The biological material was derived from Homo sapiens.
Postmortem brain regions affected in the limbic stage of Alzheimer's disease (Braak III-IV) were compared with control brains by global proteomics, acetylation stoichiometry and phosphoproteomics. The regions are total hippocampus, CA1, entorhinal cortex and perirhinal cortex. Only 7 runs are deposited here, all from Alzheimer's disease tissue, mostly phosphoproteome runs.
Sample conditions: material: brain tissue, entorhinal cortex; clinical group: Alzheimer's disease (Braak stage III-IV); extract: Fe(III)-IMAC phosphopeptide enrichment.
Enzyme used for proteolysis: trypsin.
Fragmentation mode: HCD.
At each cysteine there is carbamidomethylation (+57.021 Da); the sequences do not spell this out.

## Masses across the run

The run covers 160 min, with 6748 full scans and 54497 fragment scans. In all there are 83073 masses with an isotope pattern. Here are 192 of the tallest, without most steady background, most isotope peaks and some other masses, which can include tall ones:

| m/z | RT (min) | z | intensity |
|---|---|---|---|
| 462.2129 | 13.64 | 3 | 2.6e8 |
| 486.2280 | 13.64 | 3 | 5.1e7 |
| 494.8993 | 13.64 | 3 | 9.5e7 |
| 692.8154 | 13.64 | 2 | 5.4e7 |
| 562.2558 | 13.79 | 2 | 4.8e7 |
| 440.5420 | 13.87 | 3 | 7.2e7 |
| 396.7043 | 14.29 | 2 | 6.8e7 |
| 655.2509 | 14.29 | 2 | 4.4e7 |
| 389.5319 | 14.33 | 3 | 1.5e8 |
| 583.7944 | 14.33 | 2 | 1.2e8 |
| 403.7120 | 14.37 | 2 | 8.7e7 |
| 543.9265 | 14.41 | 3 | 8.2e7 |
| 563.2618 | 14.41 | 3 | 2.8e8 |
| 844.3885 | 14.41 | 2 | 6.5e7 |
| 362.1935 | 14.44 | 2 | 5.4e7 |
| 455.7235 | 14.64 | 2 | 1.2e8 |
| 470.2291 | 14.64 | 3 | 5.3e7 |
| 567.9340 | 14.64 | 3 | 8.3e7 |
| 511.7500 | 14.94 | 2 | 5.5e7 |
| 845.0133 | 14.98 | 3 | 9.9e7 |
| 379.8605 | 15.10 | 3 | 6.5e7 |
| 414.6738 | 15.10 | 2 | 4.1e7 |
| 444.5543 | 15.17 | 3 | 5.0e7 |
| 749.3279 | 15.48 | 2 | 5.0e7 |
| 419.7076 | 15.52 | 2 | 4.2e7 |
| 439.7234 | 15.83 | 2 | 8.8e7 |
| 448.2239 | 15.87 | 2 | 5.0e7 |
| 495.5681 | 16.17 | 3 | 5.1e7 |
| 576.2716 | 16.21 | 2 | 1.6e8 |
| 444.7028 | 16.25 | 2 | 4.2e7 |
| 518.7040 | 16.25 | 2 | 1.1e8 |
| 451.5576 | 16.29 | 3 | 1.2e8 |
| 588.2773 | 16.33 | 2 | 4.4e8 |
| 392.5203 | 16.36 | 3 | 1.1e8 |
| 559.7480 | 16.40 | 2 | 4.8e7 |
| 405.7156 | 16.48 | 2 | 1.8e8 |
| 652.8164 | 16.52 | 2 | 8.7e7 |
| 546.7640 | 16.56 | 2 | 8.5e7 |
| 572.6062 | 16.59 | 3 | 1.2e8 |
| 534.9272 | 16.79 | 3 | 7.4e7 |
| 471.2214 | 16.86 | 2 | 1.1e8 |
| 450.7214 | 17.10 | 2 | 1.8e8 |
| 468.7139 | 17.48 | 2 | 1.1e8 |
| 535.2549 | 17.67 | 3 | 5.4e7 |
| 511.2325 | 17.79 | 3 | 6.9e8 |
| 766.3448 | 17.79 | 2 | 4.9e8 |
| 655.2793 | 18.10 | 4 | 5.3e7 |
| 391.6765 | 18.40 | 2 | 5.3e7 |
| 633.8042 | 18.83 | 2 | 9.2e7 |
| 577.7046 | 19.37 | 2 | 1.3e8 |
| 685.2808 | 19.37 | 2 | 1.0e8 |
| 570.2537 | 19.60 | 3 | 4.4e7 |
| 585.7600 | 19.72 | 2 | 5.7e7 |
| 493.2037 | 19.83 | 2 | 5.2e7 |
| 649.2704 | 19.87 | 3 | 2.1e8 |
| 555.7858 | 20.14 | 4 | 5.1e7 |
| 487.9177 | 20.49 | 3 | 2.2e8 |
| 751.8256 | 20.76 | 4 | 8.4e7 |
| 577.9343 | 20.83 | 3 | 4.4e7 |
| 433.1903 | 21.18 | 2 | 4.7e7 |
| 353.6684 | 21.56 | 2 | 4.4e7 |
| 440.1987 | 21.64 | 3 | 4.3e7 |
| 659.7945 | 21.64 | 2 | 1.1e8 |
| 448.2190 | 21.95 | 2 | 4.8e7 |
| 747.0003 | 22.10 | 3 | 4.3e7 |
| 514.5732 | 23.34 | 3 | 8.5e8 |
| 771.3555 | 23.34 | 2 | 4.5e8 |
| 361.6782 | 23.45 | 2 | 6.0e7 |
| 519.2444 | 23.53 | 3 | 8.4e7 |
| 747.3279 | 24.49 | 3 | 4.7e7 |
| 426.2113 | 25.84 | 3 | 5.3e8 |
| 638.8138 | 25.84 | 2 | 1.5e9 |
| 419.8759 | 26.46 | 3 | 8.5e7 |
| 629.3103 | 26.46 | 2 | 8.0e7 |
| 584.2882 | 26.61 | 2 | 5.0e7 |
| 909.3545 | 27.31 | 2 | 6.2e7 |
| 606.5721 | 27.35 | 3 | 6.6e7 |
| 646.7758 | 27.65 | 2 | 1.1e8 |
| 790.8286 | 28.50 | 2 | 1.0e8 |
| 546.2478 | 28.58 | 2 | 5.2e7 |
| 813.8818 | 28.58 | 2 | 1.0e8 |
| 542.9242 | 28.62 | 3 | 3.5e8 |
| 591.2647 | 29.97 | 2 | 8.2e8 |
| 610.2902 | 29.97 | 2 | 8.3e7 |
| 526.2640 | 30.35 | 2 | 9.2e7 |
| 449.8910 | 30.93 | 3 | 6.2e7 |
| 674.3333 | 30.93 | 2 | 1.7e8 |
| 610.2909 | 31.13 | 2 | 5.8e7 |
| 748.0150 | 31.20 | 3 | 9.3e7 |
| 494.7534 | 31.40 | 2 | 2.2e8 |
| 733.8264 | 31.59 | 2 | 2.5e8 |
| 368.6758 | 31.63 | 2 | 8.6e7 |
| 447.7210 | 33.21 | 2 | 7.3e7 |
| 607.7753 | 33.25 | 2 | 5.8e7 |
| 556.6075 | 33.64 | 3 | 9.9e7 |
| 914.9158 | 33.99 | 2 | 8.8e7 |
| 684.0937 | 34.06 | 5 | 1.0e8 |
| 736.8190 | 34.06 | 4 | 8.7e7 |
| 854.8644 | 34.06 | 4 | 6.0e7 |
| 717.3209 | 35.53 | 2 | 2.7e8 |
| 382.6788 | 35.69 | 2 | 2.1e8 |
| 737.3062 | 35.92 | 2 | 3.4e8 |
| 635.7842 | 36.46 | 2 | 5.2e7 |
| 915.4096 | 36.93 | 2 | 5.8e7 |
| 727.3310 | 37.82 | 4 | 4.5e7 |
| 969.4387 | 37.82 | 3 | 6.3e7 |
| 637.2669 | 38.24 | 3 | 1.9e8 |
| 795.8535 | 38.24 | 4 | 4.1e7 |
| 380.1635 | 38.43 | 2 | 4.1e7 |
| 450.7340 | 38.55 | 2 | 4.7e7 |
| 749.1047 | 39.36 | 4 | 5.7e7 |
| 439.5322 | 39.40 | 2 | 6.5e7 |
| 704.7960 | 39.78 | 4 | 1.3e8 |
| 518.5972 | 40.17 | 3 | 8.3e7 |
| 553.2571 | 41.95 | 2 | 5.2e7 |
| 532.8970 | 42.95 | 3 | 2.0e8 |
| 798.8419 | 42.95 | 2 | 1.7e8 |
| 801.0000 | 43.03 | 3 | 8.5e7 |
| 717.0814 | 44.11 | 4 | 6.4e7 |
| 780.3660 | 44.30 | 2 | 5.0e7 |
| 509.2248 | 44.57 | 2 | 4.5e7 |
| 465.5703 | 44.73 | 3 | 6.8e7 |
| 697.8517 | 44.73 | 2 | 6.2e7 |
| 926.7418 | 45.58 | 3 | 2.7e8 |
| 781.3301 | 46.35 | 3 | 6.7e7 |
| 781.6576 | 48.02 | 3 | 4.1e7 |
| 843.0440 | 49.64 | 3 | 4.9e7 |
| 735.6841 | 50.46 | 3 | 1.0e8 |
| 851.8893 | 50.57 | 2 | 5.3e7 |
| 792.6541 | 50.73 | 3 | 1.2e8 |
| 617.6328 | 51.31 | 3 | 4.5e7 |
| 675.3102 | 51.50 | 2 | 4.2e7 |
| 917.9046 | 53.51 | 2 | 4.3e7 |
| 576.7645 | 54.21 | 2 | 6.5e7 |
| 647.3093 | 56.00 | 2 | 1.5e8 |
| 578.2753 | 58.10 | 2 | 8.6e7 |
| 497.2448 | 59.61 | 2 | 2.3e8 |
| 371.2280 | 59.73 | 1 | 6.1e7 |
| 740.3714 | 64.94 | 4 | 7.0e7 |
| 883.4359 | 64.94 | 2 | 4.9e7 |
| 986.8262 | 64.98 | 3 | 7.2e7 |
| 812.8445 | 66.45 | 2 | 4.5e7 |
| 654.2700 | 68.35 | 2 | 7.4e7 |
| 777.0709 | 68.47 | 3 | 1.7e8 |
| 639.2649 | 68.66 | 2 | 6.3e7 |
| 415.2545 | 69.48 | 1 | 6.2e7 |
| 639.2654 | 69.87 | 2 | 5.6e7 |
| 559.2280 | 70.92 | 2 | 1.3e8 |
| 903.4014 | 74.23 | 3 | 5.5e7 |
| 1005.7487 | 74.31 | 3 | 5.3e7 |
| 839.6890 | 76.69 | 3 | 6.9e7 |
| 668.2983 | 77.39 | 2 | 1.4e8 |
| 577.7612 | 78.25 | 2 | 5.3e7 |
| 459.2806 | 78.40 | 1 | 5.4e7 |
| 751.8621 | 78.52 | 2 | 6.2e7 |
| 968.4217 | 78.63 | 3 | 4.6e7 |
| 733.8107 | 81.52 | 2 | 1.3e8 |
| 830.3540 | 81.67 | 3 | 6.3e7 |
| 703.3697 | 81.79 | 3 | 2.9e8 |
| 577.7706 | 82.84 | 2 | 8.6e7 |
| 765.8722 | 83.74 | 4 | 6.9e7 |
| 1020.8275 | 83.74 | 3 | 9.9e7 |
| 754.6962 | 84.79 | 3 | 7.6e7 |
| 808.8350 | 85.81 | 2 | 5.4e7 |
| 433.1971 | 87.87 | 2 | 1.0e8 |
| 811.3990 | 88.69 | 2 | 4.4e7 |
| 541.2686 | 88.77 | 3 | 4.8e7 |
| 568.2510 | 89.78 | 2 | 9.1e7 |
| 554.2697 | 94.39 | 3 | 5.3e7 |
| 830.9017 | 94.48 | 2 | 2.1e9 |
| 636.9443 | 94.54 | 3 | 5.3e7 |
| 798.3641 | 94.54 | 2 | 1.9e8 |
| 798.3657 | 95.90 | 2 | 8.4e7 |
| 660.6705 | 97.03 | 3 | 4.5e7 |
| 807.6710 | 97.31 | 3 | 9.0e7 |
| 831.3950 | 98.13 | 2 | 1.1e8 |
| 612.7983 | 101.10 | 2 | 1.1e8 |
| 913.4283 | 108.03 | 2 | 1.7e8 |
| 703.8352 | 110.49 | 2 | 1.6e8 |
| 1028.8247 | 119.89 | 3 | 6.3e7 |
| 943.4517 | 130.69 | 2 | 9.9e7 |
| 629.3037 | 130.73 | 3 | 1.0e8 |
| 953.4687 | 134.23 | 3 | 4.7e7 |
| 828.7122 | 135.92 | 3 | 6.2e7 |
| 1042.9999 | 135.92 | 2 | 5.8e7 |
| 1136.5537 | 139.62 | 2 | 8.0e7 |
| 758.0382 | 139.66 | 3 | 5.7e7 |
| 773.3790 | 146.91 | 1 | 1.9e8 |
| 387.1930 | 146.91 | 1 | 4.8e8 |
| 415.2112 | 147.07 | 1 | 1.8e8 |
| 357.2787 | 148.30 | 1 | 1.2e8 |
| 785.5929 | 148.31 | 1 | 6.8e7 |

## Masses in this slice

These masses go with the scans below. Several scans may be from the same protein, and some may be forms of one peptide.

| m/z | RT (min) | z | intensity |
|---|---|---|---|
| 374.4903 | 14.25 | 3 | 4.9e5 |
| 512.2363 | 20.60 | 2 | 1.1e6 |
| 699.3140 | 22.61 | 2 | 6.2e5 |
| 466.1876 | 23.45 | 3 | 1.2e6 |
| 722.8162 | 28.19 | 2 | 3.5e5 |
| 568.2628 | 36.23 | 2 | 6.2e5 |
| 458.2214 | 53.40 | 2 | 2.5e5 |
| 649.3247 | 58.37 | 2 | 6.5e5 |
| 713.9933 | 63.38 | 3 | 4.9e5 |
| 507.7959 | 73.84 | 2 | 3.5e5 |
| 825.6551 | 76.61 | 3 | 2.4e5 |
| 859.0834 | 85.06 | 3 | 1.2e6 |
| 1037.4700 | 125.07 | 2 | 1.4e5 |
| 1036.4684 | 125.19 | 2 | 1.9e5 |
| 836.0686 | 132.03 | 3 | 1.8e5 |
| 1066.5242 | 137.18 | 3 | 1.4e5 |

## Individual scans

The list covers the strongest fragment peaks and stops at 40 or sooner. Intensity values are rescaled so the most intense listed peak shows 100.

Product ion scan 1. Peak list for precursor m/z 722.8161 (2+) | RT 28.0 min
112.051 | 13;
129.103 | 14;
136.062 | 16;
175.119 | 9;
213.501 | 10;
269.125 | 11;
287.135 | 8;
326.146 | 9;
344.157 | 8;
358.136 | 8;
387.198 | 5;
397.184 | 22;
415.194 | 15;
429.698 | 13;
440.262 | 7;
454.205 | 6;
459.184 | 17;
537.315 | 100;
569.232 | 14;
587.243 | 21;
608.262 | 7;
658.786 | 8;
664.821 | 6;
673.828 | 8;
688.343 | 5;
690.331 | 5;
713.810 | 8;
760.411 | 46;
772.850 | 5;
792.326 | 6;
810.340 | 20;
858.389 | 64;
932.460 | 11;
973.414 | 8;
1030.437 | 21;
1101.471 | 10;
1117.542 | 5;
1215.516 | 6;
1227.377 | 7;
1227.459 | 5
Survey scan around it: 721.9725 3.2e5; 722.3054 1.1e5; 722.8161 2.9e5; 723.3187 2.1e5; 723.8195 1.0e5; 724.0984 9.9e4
Top hit: GATGGAGDPGS[+79.9663]PPPAR [very high]
Source protein: Mitogen-activated protein kinase kinase kinase 12 (MAP3K12, Q12852)
Peaks accounted for: [(175.119, "y1 +R"), (440.262, "y4 +PPA"), (537.315, "y5 +P"), (858.389, "y8 +PGS[+79.9663]"), (429.698, "y8(2+)"), (973.414, "y9 +D"), (1030.437, "y10 +G"), (1101.471, "y11 +A"), (1215.516, "y13 +GG"), (608.262, "y13(2+)"), (658.786, "y14(2+) +T"), (287.135, "b4"), (344.157, "b5 +G"), (415.194, "b6 +A"), (587.243, "b8 +GD"), (760.411, "y8-H3PO4"), (932.460, "y10-H3PO4"), (1117.542, "y13-H3PO4"), (269.125, "b4-H2O"), (326.146, "b5-H2O"), (397.184, "b6-H2O"), (454.205, "b7-H2O"), (569.232, "b8-H2O"), (810.340, "b11-H3PO4"), (387.198, "a6"), (673.828, "precursor-H3PO4(2+)"), (713.810, "precursor-H2O(2+)")]

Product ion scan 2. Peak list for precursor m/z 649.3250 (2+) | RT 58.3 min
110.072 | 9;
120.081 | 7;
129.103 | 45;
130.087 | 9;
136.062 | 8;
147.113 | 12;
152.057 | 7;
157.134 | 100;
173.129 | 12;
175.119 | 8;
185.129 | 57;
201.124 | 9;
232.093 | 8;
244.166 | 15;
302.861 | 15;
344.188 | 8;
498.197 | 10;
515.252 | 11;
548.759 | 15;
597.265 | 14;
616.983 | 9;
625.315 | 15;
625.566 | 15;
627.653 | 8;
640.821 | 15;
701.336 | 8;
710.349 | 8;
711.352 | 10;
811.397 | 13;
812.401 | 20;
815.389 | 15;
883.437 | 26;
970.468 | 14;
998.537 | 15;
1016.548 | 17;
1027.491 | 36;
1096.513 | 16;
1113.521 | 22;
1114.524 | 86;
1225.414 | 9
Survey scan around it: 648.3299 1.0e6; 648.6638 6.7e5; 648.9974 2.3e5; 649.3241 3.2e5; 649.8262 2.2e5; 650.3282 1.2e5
Top hit: ALSGSATLVSS[+79.9663]PK [moderate]; or ALSGSATLVS[+79.9663]SPK [very low]
Same sequence; the site is what is uncertain.
Source protein: Transmembrane and coiled-coil domains protein 2 (TMCC2, O75069)
Fragments explained for the first candidate: [(147.113, "y1 +K"), (244.166, "y2 +P"), (498.197, "y4 +SS[+79.9663]"), (597.265, "y5 +V"), (710.349, "y6 +L"), (811.397, "y7 +T"), (1113.521, "y11"), (185.129, "b2 +AL"), (129.103, "y1-H2O"), (130.087, "y1-NH3"), (157.134, "a2"), (173.129, "int LS-CO"), (201.124, "int LS"), (232.093, "int SGS")]

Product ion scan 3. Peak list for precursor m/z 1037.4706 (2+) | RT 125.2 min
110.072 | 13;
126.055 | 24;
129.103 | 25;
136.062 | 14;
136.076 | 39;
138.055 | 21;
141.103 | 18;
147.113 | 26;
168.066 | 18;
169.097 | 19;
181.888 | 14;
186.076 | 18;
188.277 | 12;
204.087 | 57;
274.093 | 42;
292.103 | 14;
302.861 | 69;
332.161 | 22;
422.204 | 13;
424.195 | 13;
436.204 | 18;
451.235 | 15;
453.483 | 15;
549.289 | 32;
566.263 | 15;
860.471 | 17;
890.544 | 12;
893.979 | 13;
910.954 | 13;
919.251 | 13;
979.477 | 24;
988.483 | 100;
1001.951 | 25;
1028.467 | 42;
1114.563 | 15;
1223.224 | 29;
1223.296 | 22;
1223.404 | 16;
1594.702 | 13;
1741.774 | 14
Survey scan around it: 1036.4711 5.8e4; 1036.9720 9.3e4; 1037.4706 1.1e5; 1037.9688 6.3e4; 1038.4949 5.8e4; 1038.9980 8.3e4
Top hit: APYFSGSSTFS[+79.9663]PTILSSDK isolated at M+2 [moderate]; or APYFSGSST[+79.9663]FSPTILSSDK isolated at M+2 [very low]
Same sequence; the site is what is uncertain.
Source protein: Kinesin-like protein KIF21A (KIF21A, Q7Z4S6), if the peptide is right
Fragments explained for the first candidate: [(147.113, "y1 +K"), (436.204, "y4 +SSD"), (549.289, "y5 +L"), (860.471, "y8 +PTI"), (169.097, "b2 +AP"), (332.161, "b3 +Y"), (566.263, "b5 +FS"), (129.103, "y1-H2O"), (141.103, "a2"), (136.076, "imm(Y)")]

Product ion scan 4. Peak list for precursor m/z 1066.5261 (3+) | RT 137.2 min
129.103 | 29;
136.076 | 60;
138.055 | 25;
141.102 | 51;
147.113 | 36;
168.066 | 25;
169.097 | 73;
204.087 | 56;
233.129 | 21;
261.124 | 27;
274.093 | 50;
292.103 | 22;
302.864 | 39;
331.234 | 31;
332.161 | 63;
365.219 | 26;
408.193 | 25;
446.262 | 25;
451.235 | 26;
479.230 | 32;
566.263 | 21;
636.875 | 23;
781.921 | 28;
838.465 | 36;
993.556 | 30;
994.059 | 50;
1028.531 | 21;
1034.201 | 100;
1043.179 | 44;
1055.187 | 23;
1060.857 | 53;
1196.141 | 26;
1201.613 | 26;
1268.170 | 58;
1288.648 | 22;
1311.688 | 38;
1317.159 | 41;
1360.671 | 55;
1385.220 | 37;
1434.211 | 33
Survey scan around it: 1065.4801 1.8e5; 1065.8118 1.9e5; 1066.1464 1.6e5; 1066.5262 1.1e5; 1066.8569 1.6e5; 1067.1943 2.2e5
Top hit: APYFSGSSTFS[+79.9663]PTILSSDKETIEIIDLAK [low]; or APYFSGSS[+79.9663]TFSPTILSSDKETIEIIDLAK [very low]; or APYFSGS[+79.9663]STFSPTILSSDKETIEIIDLAK [very low]; or APYFSGSST[+79.9663]FSPTILSSDKETIEIIDLAK [very low]
Same sequence; the site is what is uncertain.
Source protein: Kinesin-like protein KIF21A (KIF21A, Q7Z4S6)
Fragments explained for the first candidate: [(147.113, "y1 +K"), (331.234, "y3 +LA"), (446.262, "y4 +D"), (636.875, "y11(2+)"), (993.556, "y18(2+)"), (169.097, "b2 +AP"), (332.161, "b3 +Y"), (479.230, "b4 +F"), (566.263, "b5 +S"), (129.103, "y1-H2O"), (141.102, "a2"), (451.235, "a4"), (1060.857, "precursor-NH3(3+)"), (408.193, "int PYF"), (136.076, "imm(Y)"), (994.059, "y18(2+) M+1")]

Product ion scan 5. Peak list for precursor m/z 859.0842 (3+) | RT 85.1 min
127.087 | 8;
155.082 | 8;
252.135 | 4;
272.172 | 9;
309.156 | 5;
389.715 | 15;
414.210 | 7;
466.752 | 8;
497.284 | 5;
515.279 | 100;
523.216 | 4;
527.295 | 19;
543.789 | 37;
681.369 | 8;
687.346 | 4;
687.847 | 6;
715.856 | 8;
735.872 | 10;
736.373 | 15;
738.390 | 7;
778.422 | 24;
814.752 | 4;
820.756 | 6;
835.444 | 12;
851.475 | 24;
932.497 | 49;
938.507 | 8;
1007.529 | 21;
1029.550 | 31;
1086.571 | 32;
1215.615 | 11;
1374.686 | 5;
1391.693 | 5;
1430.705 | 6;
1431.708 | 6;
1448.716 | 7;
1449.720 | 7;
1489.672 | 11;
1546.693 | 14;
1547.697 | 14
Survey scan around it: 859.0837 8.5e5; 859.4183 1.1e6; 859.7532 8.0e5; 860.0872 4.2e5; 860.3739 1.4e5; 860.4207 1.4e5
Top hit: AADRLPNLSS[+79.9663]PSAEGPPGPPSGPAPR [high]
Source protein: Target of Myb1 membrane trafficking protein (TOM1, O60784)
Peaks accounted for: [(272.172, "y2 +PR"), (497.284, "y5 +GPA"), (681.369, "y7 +PS"), (778.422, "y8 +P"), (389.715, "y8(2+)"), (835.444, "y9 +G"), (932.497, "y10 +P"), (466.752, "y10(2+)"), (1029.550, "y11 +P"), (515.279, "y11(2+)"), (1086.571, "y12 +G"), (543.789, "y12(2+)"), (1215.615, "y13 +E"), (687.346, "y15(2+) +SA"), (735.872, "y16(2+) +P"), (414.210, "b4"), (527.295, "b5 +L"), (738.390, "b7 +PN"), (851.475, "b8 +L"), (938.507, "b9 +S"), (1489.672, "b14"), (1546.693, "b15 +G"), (1007.529, "b10-H3PO4"), (1391.693, "b14-H3PO4"), (1448.716, "b15-H3PO4"), (127.087, "int GP-CO"), (155.082, "int GP"), (252.135, "int GPP"), (309.156, "int GPPG"), (687.847, "y15(2+) M+1"), (736.373, "y16(2+) M+1"), (1449.720, "b15-H3PO4 M+1"), (1547.697, "b15 M+1")]

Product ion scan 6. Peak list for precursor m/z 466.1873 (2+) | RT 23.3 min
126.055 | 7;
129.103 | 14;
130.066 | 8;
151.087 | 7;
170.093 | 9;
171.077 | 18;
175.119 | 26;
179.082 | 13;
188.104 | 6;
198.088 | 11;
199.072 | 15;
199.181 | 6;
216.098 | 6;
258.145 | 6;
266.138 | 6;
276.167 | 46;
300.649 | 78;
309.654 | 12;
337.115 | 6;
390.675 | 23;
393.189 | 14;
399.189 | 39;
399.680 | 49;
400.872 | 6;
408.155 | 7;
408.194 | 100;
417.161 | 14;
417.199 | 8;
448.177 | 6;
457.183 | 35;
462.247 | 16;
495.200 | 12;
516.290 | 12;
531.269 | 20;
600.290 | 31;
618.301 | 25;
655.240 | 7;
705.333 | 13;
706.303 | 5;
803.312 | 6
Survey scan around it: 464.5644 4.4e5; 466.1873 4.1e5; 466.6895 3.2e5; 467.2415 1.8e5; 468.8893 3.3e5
Top hit: QSSS[+79.9663]WTR [very high]
Source protein: Bcl2-associated agonist of cell death (BAD, Q92934)
Peaks accounted for: [(175.119, "y1 +R"), (276.167, "y2 +T"), (462.247, "y3 +W"), (803.312, "y6 +SSS[+79.9663]"), (216.098, "b2 +QS"), (531.269, "y4-H3PO4"), (266.138, "y4-H3PO4(2+)"), (618.301, "y5-H3PO4"), (309.654, "y5-H3PO4(2+)"), (705.333, "y6-H3PO4"), (198.088, "b2-H2O"), (199.072, "b2-NH3"), (188.104, "a2"), (417.199, "precursor-H3PO4(2+)"), (457.183, "precursor-H2O(2+)")]

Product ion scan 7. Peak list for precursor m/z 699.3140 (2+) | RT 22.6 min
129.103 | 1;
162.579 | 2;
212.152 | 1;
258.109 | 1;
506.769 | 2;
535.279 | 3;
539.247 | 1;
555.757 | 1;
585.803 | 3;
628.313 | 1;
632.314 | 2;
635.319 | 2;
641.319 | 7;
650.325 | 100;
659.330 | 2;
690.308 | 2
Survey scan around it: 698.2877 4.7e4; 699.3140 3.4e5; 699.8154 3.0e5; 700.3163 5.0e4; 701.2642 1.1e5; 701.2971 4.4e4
Top hit: [+42.0106]-STGPTAATGS[+79.9663]NRR [low]; or [+42.0106]-STGPTAAT[+79.9663]GSNRR [very low]; or [+42.0106]-STGPT[+79.9663]AATGSNRR [very low]
Same sequence; the site is what is uncertain.
Source protein: Vesicle-associated membrane protein 3 (VAMP3, Q15836)
Fragments explained for the first candidate: [(555.757, "y10(2+)"), (506.769, "y10-H3PO4(2+)"), (535.279, "y11-H3PO4(2+)"), (585.803, "y12-H3PO4(2+)"), (539.247, "b6-H2O"), (650.325, "precursor-H3PO4(2+)"), (690.308, "precursor-H2O(2+)")]

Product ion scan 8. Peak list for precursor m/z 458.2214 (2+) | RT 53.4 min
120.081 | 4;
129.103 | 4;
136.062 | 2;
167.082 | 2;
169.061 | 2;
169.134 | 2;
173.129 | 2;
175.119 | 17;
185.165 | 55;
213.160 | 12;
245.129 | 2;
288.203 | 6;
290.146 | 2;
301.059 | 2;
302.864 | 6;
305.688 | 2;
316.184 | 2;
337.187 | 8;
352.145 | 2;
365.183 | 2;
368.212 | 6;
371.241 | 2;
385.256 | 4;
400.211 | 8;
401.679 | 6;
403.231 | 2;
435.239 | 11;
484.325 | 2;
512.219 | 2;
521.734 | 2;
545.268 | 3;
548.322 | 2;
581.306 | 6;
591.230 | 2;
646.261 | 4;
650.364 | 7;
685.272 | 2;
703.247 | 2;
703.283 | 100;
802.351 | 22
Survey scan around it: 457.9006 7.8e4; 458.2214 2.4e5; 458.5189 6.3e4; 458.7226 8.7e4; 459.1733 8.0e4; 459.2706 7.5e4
Top hit: LVGY[+79.9663]LDR [very high]
Source protein: Prosaposin (PSAP, P07602)
Peaks accounted for: [(175.119, "y1 +R"), (290.146, "y2 +D"), (403.231, "y3 +L"), (646.261, "y4 +Y[+79.9663]"), (703.283, "y5 +G"), (352.145, "y5(2+)"), (802.351, "y6 +V"), (401.679, "y6(2+)"), (213.160, "b2 +LV"), (685.272, "y5-H2O"), (185.165, "a2"), (301.059, "int GY[+79.9663]")]

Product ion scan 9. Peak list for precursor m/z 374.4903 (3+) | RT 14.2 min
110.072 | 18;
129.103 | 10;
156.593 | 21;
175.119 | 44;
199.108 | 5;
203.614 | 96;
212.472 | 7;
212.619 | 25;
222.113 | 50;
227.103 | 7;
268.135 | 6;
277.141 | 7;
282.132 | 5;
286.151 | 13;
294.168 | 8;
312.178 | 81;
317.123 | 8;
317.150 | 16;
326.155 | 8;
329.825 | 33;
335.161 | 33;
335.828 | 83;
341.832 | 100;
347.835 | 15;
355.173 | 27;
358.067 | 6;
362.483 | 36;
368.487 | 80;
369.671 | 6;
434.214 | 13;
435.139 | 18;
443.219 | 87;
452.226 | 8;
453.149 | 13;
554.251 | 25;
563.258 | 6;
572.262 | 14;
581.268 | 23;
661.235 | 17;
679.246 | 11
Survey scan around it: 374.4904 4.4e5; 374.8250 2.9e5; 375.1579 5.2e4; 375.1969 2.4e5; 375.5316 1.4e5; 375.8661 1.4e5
Top hit: ERS[+79.9663]PEMHR [very high]
Source protein: Transmembrane and coiled-coil domains protein 2 (TMCC2, O75069)
Peaks accounted for: [(175.119, "y1 +R"), (312.178, "y2 +H"), (156.593, "y2(2+)"), (443.219, "y3 +M"), (222.113, "y3(2+)"), (572.262, "y4 +E"), (335.161, "y5(2+) +P"), (286.151, "b2 +ER"), (453.149, "b3 +S[+79.9663]"), (679.246, "b5 +PE"), (294.168, "y2-H2O"), (554.251, "y4-H2O"), (326.155, "y5-H2O(2+)"), (369.671, "y6-H3PO4(2+)"), (355.173, "b3-H3PO4"), (435.139, "b3-H2O"), (452.226, "b4-H3PO4"), (581.268, "b5-H3PO4"), (661.235, "b5-H2O"), (341.832, "precursor-H3PO4(3+)"), (368.487, "precursor-H2O(3+)"), (199.108, "int PE-CO"), (227.103, "int PE"), (110.072, "imm(H)")]

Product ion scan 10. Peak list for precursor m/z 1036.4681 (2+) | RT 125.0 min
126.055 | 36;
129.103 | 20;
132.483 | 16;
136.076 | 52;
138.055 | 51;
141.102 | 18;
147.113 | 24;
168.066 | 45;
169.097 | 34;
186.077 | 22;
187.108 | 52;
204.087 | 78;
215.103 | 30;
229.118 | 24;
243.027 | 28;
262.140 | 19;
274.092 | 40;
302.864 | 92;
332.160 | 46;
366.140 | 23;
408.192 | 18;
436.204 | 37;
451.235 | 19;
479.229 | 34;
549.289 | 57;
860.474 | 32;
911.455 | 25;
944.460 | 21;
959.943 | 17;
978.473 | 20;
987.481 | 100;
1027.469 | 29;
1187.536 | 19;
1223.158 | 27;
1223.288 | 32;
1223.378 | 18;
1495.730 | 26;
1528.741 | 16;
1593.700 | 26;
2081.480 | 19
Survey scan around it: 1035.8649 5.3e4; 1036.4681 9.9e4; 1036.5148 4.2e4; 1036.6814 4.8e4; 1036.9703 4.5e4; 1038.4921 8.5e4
Top hit: APYFSGSSTFS[+79.9663]PTILSSDK [high]
Source protein: Kinesin-like protein KIF21A (KIF21A, Q7Z4S6)
Peaks accounted for: [(147.113, "y1 +K"), (262.140, "y2 +D"), (436.204, "y4 +SS"), (549.289, "y5 +L"), (860.474, "y8 +PTI"), (1027.469, "y9 +S[+79.9663]"), (1593.700, "y15"), (169.097, "b2 +AP"), (332.160, "b3 +Y"), (479.229, "b4 +F"), (129.103, "y1-H2O"), (1495.730, "y15-H3PO4"), (141.102, "a2"), (451.235, "a4"), (987.481, "precursor-H3PO4(2+)"), (408.192, "int PYF"), (136.076, "imm(Y)")]

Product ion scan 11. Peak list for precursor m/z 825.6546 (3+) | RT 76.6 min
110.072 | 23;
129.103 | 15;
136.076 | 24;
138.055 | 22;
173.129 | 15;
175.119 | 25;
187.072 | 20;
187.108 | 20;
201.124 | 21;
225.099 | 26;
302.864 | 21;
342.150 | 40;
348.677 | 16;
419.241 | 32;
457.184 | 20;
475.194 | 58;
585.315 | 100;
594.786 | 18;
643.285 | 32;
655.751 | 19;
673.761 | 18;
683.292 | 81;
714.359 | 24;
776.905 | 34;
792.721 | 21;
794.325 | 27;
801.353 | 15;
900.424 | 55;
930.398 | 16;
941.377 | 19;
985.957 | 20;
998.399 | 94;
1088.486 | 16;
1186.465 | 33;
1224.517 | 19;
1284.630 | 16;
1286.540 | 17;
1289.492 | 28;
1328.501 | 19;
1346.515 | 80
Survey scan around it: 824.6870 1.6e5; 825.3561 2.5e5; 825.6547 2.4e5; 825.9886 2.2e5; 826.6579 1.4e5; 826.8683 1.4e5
Top hit: HSSYPAGTEDDEGMGEEPS[+79.9663]PFR [very high]
Source protein: Bcl2-associated agonist of cell death (BAD, Q92934)
Peaks accounted for: [(175.119, "y1 +R"), (419.241, "y3 +PF"), (683.292, "y5 +PS[+79.9663]"), (342.150, "y5(2+)"), (941.377, "y7 +EE"), (998.399, "y8 +G"), (1186.465, "y10 +GM"), (225.099, "b2 +HS"), (475.194, "b4 +SY"), (643.285, "b6 +PA"), (801.353, "b8 +GT"), (930.398, "b9 +E"), (1289.492, "b12 +DDE"), (1346.515, "b13 +G"), (673.761, "b13(2+)"), (585.315, "y5-H3PO4"), (714.359, "y6-H3PO4"), (794.325, "y6-H2O"), (900.424, "y8-H3PO4"), (1088.486, "y10-H3PO4"), (457.184, "b4-H2O"), (1328.501, "b13-H2O"), (187.072, "int EG"), (110.072, "imm(H)"), (136.076, "imm(Y)")]

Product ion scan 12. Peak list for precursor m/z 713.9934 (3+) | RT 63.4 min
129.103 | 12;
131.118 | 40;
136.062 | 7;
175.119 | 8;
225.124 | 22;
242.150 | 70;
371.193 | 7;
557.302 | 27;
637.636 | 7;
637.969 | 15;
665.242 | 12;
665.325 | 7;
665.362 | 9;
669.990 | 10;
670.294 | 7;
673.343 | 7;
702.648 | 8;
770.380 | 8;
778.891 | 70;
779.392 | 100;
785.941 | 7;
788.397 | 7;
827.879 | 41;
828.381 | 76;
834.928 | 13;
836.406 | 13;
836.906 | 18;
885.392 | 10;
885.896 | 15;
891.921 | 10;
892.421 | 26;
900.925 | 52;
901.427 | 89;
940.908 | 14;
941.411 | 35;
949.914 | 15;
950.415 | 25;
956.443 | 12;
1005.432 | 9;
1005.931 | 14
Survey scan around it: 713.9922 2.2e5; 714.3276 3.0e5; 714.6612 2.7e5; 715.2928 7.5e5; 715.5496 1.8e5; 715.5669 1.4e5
Top hit: LQEDPNYS[+79.9663]PQRFPNAQR [high]
Source protein: Large proline-rich protein BAG6 (BAG6, P46379)
Peaks accounted for: [(175.119, "y1 +R"), (557.302, "y9(2+)"), (827.879, "y13(2+)"), (885.392, "y14(2+) +D"), (949.914, "y15(2+) +E"), (242.150, "b2 +LQ"), (371.193, "b3 +E"), (673.343, "y11-H3PO4(2+)"), (778.891, "y13-H3PO4(2+)"), (836.406, "y14-H3PO4(2+)"), (900.925, "y15-H3PO4(2+)"), (940.908, "y15-H2O(2+)"), (1005.432, "y16-NH3(2+)"), (225.124, "b2-NH3"), (779.392, "y13-H3PO4(2+) M+1"), (828.381, "y13(2+) M+1"), (836.906, "y14-H3PO4(2+) M+1"), (885.896, "y14(2+) M+1"), (901.427, "y15-H3PO4(2+) M+1"), (950.415, "y15(2+) M+1"), (1005.931, "y16-NH3(2+) M+1")]

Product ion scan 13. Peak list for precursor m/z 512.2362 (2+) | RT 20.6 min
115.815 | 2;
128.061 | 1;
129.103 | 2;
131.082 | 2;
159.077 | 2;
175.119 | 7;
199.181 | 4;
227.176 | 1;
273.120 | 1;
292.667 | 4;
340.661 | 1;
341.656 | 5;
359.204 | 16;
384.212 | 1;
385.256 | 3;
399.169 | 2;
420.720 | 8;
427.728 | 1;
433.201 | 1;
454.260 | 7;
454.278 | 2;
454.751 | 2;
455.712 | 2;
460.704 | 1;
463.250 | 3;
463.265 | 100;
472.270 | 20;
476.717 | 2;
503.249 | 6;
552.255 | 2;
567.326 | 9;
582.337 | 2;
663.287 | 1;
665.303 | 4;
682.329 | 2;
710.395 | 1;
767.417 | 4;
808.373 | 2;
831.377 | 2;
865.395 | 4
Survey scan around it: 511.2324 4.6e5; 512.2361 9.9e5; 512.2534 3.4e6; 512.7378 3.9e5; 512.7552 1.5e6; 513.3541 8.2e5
Top hit: ASGGAQS[+79.9663]PLR [very high]
Source protein: Ankyrin repeat domain-containing protein 54 (ANKRD54, Q6NXT1)
Peaks accounted for: [(175.119, "y1 +R"), (385.256, "y3 +PL"), (552.255, "y4 +S[+79.9663]"), (340.661, "y5(2+) +Q"), (808.373, "y7 +GA"), (865.395, "y8 +G"), (433.201, "y8(2+)"), (476.717, "y9(2+) +S"), (159.077, "b2 +AS"), (273.120, "b4 +GG"), (454.278, "y4-H3PO4"), (582.337, "y5-H3PO4"), (663.287, "y5-NH3"), (710.395, "y7-H3PO4"), (767.417, "y8-H3PO4"), (384.212, "y8-H3PO4(2+)"), (427.728, "y9-H3PO4(2+)"), (131.082, "a2"), (463.250, "precursor-H3PO4(2+)")]

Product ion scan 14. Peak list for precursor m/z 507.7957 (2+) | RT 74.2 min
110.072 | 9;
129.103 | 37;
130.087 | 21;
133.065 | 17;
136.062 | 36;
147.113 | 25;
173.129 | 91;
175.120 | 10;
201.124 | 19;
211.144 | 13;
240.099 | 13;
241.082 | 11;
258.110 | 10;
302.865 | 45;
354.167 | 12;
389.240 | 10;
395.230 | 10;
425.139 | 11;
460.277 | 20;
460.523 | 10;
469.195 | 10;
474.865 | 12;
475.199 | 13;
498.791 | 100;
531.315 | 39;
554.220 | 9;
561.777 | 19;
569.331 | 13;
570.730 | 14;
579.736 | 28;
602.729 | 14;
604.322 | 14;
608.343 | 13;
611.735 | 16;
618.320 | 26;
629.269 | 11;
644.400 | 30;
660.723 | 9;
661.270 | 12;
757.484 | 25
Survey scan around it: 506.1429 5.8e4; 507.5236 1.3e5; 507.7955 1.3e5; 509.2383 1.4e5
Top hit: QEILAALEK [very high]
Source protein: Prosaposin (PSAP, P07602)
Peaks accounted for: [(147.113, "y1 +K"), (389.240, "y3 +LE"), (460.277, "y4 +A"), (531.315, "y5 +A"), (644.400, "y6 +L"), (757.484, "y7 +I"), (258.110, "b2 +QE"), (129.103, "y1-H2O"), (130.087, "y1-NH3"), (240.099, "b2-H2O"), (241.082, "b2-NH3"), (354.167, "b3-NH3"), (608.343, "b6-H2O"), (498.791, "precursor-H2O(2+)")]

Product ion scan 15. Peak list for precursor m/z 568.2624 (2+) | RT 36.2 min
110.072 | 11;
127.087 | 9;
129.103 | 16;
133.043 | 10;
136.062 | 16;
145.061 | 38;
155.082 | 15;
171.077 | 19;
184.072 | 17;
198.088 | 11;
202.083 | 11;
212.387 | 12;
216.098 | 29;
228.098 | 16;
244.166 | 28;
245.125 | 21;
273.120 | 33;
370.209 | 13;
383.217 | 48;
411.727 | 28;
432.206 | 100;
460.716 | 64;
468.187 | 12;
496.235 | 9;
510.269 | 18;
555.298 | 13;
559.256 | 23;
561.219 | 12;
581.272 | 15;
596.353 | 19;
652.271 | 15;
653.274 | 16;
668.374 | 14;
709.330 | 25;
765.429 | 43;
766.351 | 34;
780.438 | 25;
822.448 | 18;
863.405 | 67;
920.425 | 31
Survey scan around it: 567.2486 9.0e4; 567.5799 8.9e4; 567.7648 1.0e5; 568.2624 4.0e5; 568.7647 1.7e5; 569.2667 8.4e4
Top hit: SGAGPGGALGS[+79.9663]PK [very high]
Source protein: Transmembrane and coiled-coil domains protein 2 (TMCC2, O75069)
Peaks accounted for: [(244.166, "y2 +PK"), (468.187, "y4 +GS[+79.9663]"), (581.272, "y5 +L"), (709.330, "y7 +GA"), (766.351, "y8 +G"), (863.405, "y9 +P"), (432.206, "y9(2+)"), (920.425, "y10 +G"), (460.716, "y10(2+)"), (496.235, "y11(2+) +A"), (145.061, "b2 +SG"), (216.098, "b3 +A"), (273.120, "b4 +G"), (129.103, "y1-H2O"), (370.209, "y4-H3PO4"), (668.374, "y8-H3PO4"), (765.429, "y9-H3PO4"), (383.217, "y9-H3PO4(2+)"), (822.448, "y10-H3PO4"), (411.727, "y10-H3PO4(2+)"), (198.088, "b3-H2O"), (245.125, "a4"), (559.256, "precursor-H2O(2+)"), (127.087, "int GP-CO"), (155.082, "int GP")]

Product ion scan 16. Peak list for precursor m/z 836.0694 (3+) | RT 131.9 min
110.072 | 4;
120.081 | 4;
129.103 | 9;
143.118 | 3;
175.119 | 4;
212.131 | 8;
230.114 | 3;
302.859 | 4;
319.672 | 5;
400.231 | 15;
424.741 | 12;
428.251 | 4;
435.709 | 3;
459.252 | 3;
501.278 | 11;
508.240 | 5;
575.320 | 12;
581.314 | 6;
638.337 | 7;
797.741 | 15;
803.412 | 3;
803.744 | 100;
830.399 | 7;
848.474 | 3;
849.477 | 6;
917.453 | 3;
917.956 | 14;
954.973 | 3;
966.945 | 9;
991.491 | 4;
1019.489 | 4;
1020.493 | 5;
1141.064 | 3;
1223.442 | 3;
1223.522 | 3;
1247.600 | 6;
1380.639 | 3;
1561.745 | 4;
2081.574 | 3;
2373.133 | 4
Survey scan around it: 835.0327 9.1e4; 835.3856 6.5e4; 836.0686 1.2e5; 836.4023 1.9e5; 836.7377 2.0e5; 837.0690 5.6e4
Top hit: KGLEFPMTDLDMLS[+79.9663]PIHTPQR [very high]
Source protein: Target of Myb1 membrane trafficking protein (TOM1, O60784)
Peaks accounted for: [(175.119, "y1 +R"), (400.231, "y3 +PQ"), (501.278, "y4 +T"), (638.337, "y5 +H"), (319.672, "y5(2+)"), (848.474, "y7 +PI"), (424.741, "y7(2+)"), (508.240, "y8(2+) +S[+79.9663]"), (428.251, "b4"), (575.320, "b5 +F"), (803.412, "b7 +PM"), (1019.489, "b9 +TD"), (1247.600, "b11 +LD"), (459.252, "y8-H3PO4(2+)"), (581.314, "y10-H3PO4(2+)"), (917.453, "y16-H3PO4(2+)"), (991.491, "a9"), (830.399, "precursor-NH3(3+)"), (110.072, "imm(H)"), (120.081, "imm(F)"), (1020.493, "b9 M+1")]

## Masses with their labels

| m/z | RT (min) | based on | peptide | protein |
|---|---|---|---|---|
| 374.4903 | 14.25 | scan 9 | ERS[+79.9663]PEMHR | TMCC2 |
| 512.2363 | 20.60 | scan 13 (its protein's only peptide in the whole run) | ASGGAQS[+79.9663]PLR | ANKRD54 (rests on one peptide) |
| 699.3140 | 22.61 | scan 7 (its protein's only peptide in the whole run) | [+42.0106]-STGPTAATGS[+79.9663]NRR (site uncertain) | VAMP3 (rests on one peptide) |
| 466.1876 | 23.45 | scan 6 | QSSS[+79.9663]WTR | BAD |
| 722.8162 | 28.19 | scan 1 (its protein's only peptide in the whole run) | GATGGAGDPGS[+79.9663]PPPAR | MAP3K12 (rests on one peptide) |
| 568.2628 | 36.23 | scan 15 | SGAGPGGALGS[+79.9663]PK | TMCC2 |
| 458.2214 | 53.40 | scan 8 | LVGY[+79.9663]LDR | PSAP |
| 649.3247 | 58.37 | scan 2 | ALSGSATLVSS[+79.9663]PK (site uncertain) | TMCC2 |
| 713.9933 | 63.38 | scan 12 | LQEDPNYS[+79.9663]PQRFPNAQR | BAG6 |
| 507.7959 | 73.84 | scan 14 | QEILAALEK | PSAP |
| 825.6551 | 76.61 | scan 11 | HSSYPAGTEDDEGMGEEPS[+79.9663]PFR | BAD |
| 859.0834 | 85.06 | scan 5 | AADRLPNLSS[+79.9663]PSAEGPPGPPSGPAPR | TOM1 |
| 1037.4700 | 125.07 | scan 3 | APYFSGSSTFS[+79.9663]PTILSSDK isolated at M+2 (uncertain) | KIF21A, if the peptide is right |
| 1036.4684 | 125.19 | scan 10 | APYFSGSSTFS[+79.9663]PTILSSDK | KIF21A |
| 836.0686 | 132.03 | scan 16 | KGLEFPMTDLDMLS[+79.9663]PIHTPQR | TOM1 |
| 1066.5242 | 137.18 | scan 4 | APYFSGSSTFS[+79.9663]PTILSSDKETIEIIDLAK (site uncertain) | KIF21A |

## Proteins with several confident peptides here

- Scans 2, 9 and 15: 3 peptides of Transmembrane and coiled-coil domains protein 2 (TMCC2, O75069). These scans cover residues 124-131, 460-472 and 493-505 of its 709 residues.
- Scans 4 and 10: 2 peptides of Kinesin-like protein KIF21A (KIF21A, Q7Z4S6). These scans cover residues 514-542 of its 1674 residues. Scan 3 may belong here too.
- Scans 5 and 16: 2 peptides of Target of Myb1 membrane trafficking protein (TOM1, O60784). These scans cover residues 147-167 and 453-478 of its 492 residues.
- Scans 6 and 11: 2 peptides of Bcl2-associated agonist of cell death (BAD, Q92934). These scans cover residues 73-94 and 143-149 of its 168 residues.
- Scans 8 and 14: 2 peptides of Prosaposin (PSAP, P07602). These scans cover residues 415-421 and 430-438 of its 524 residues.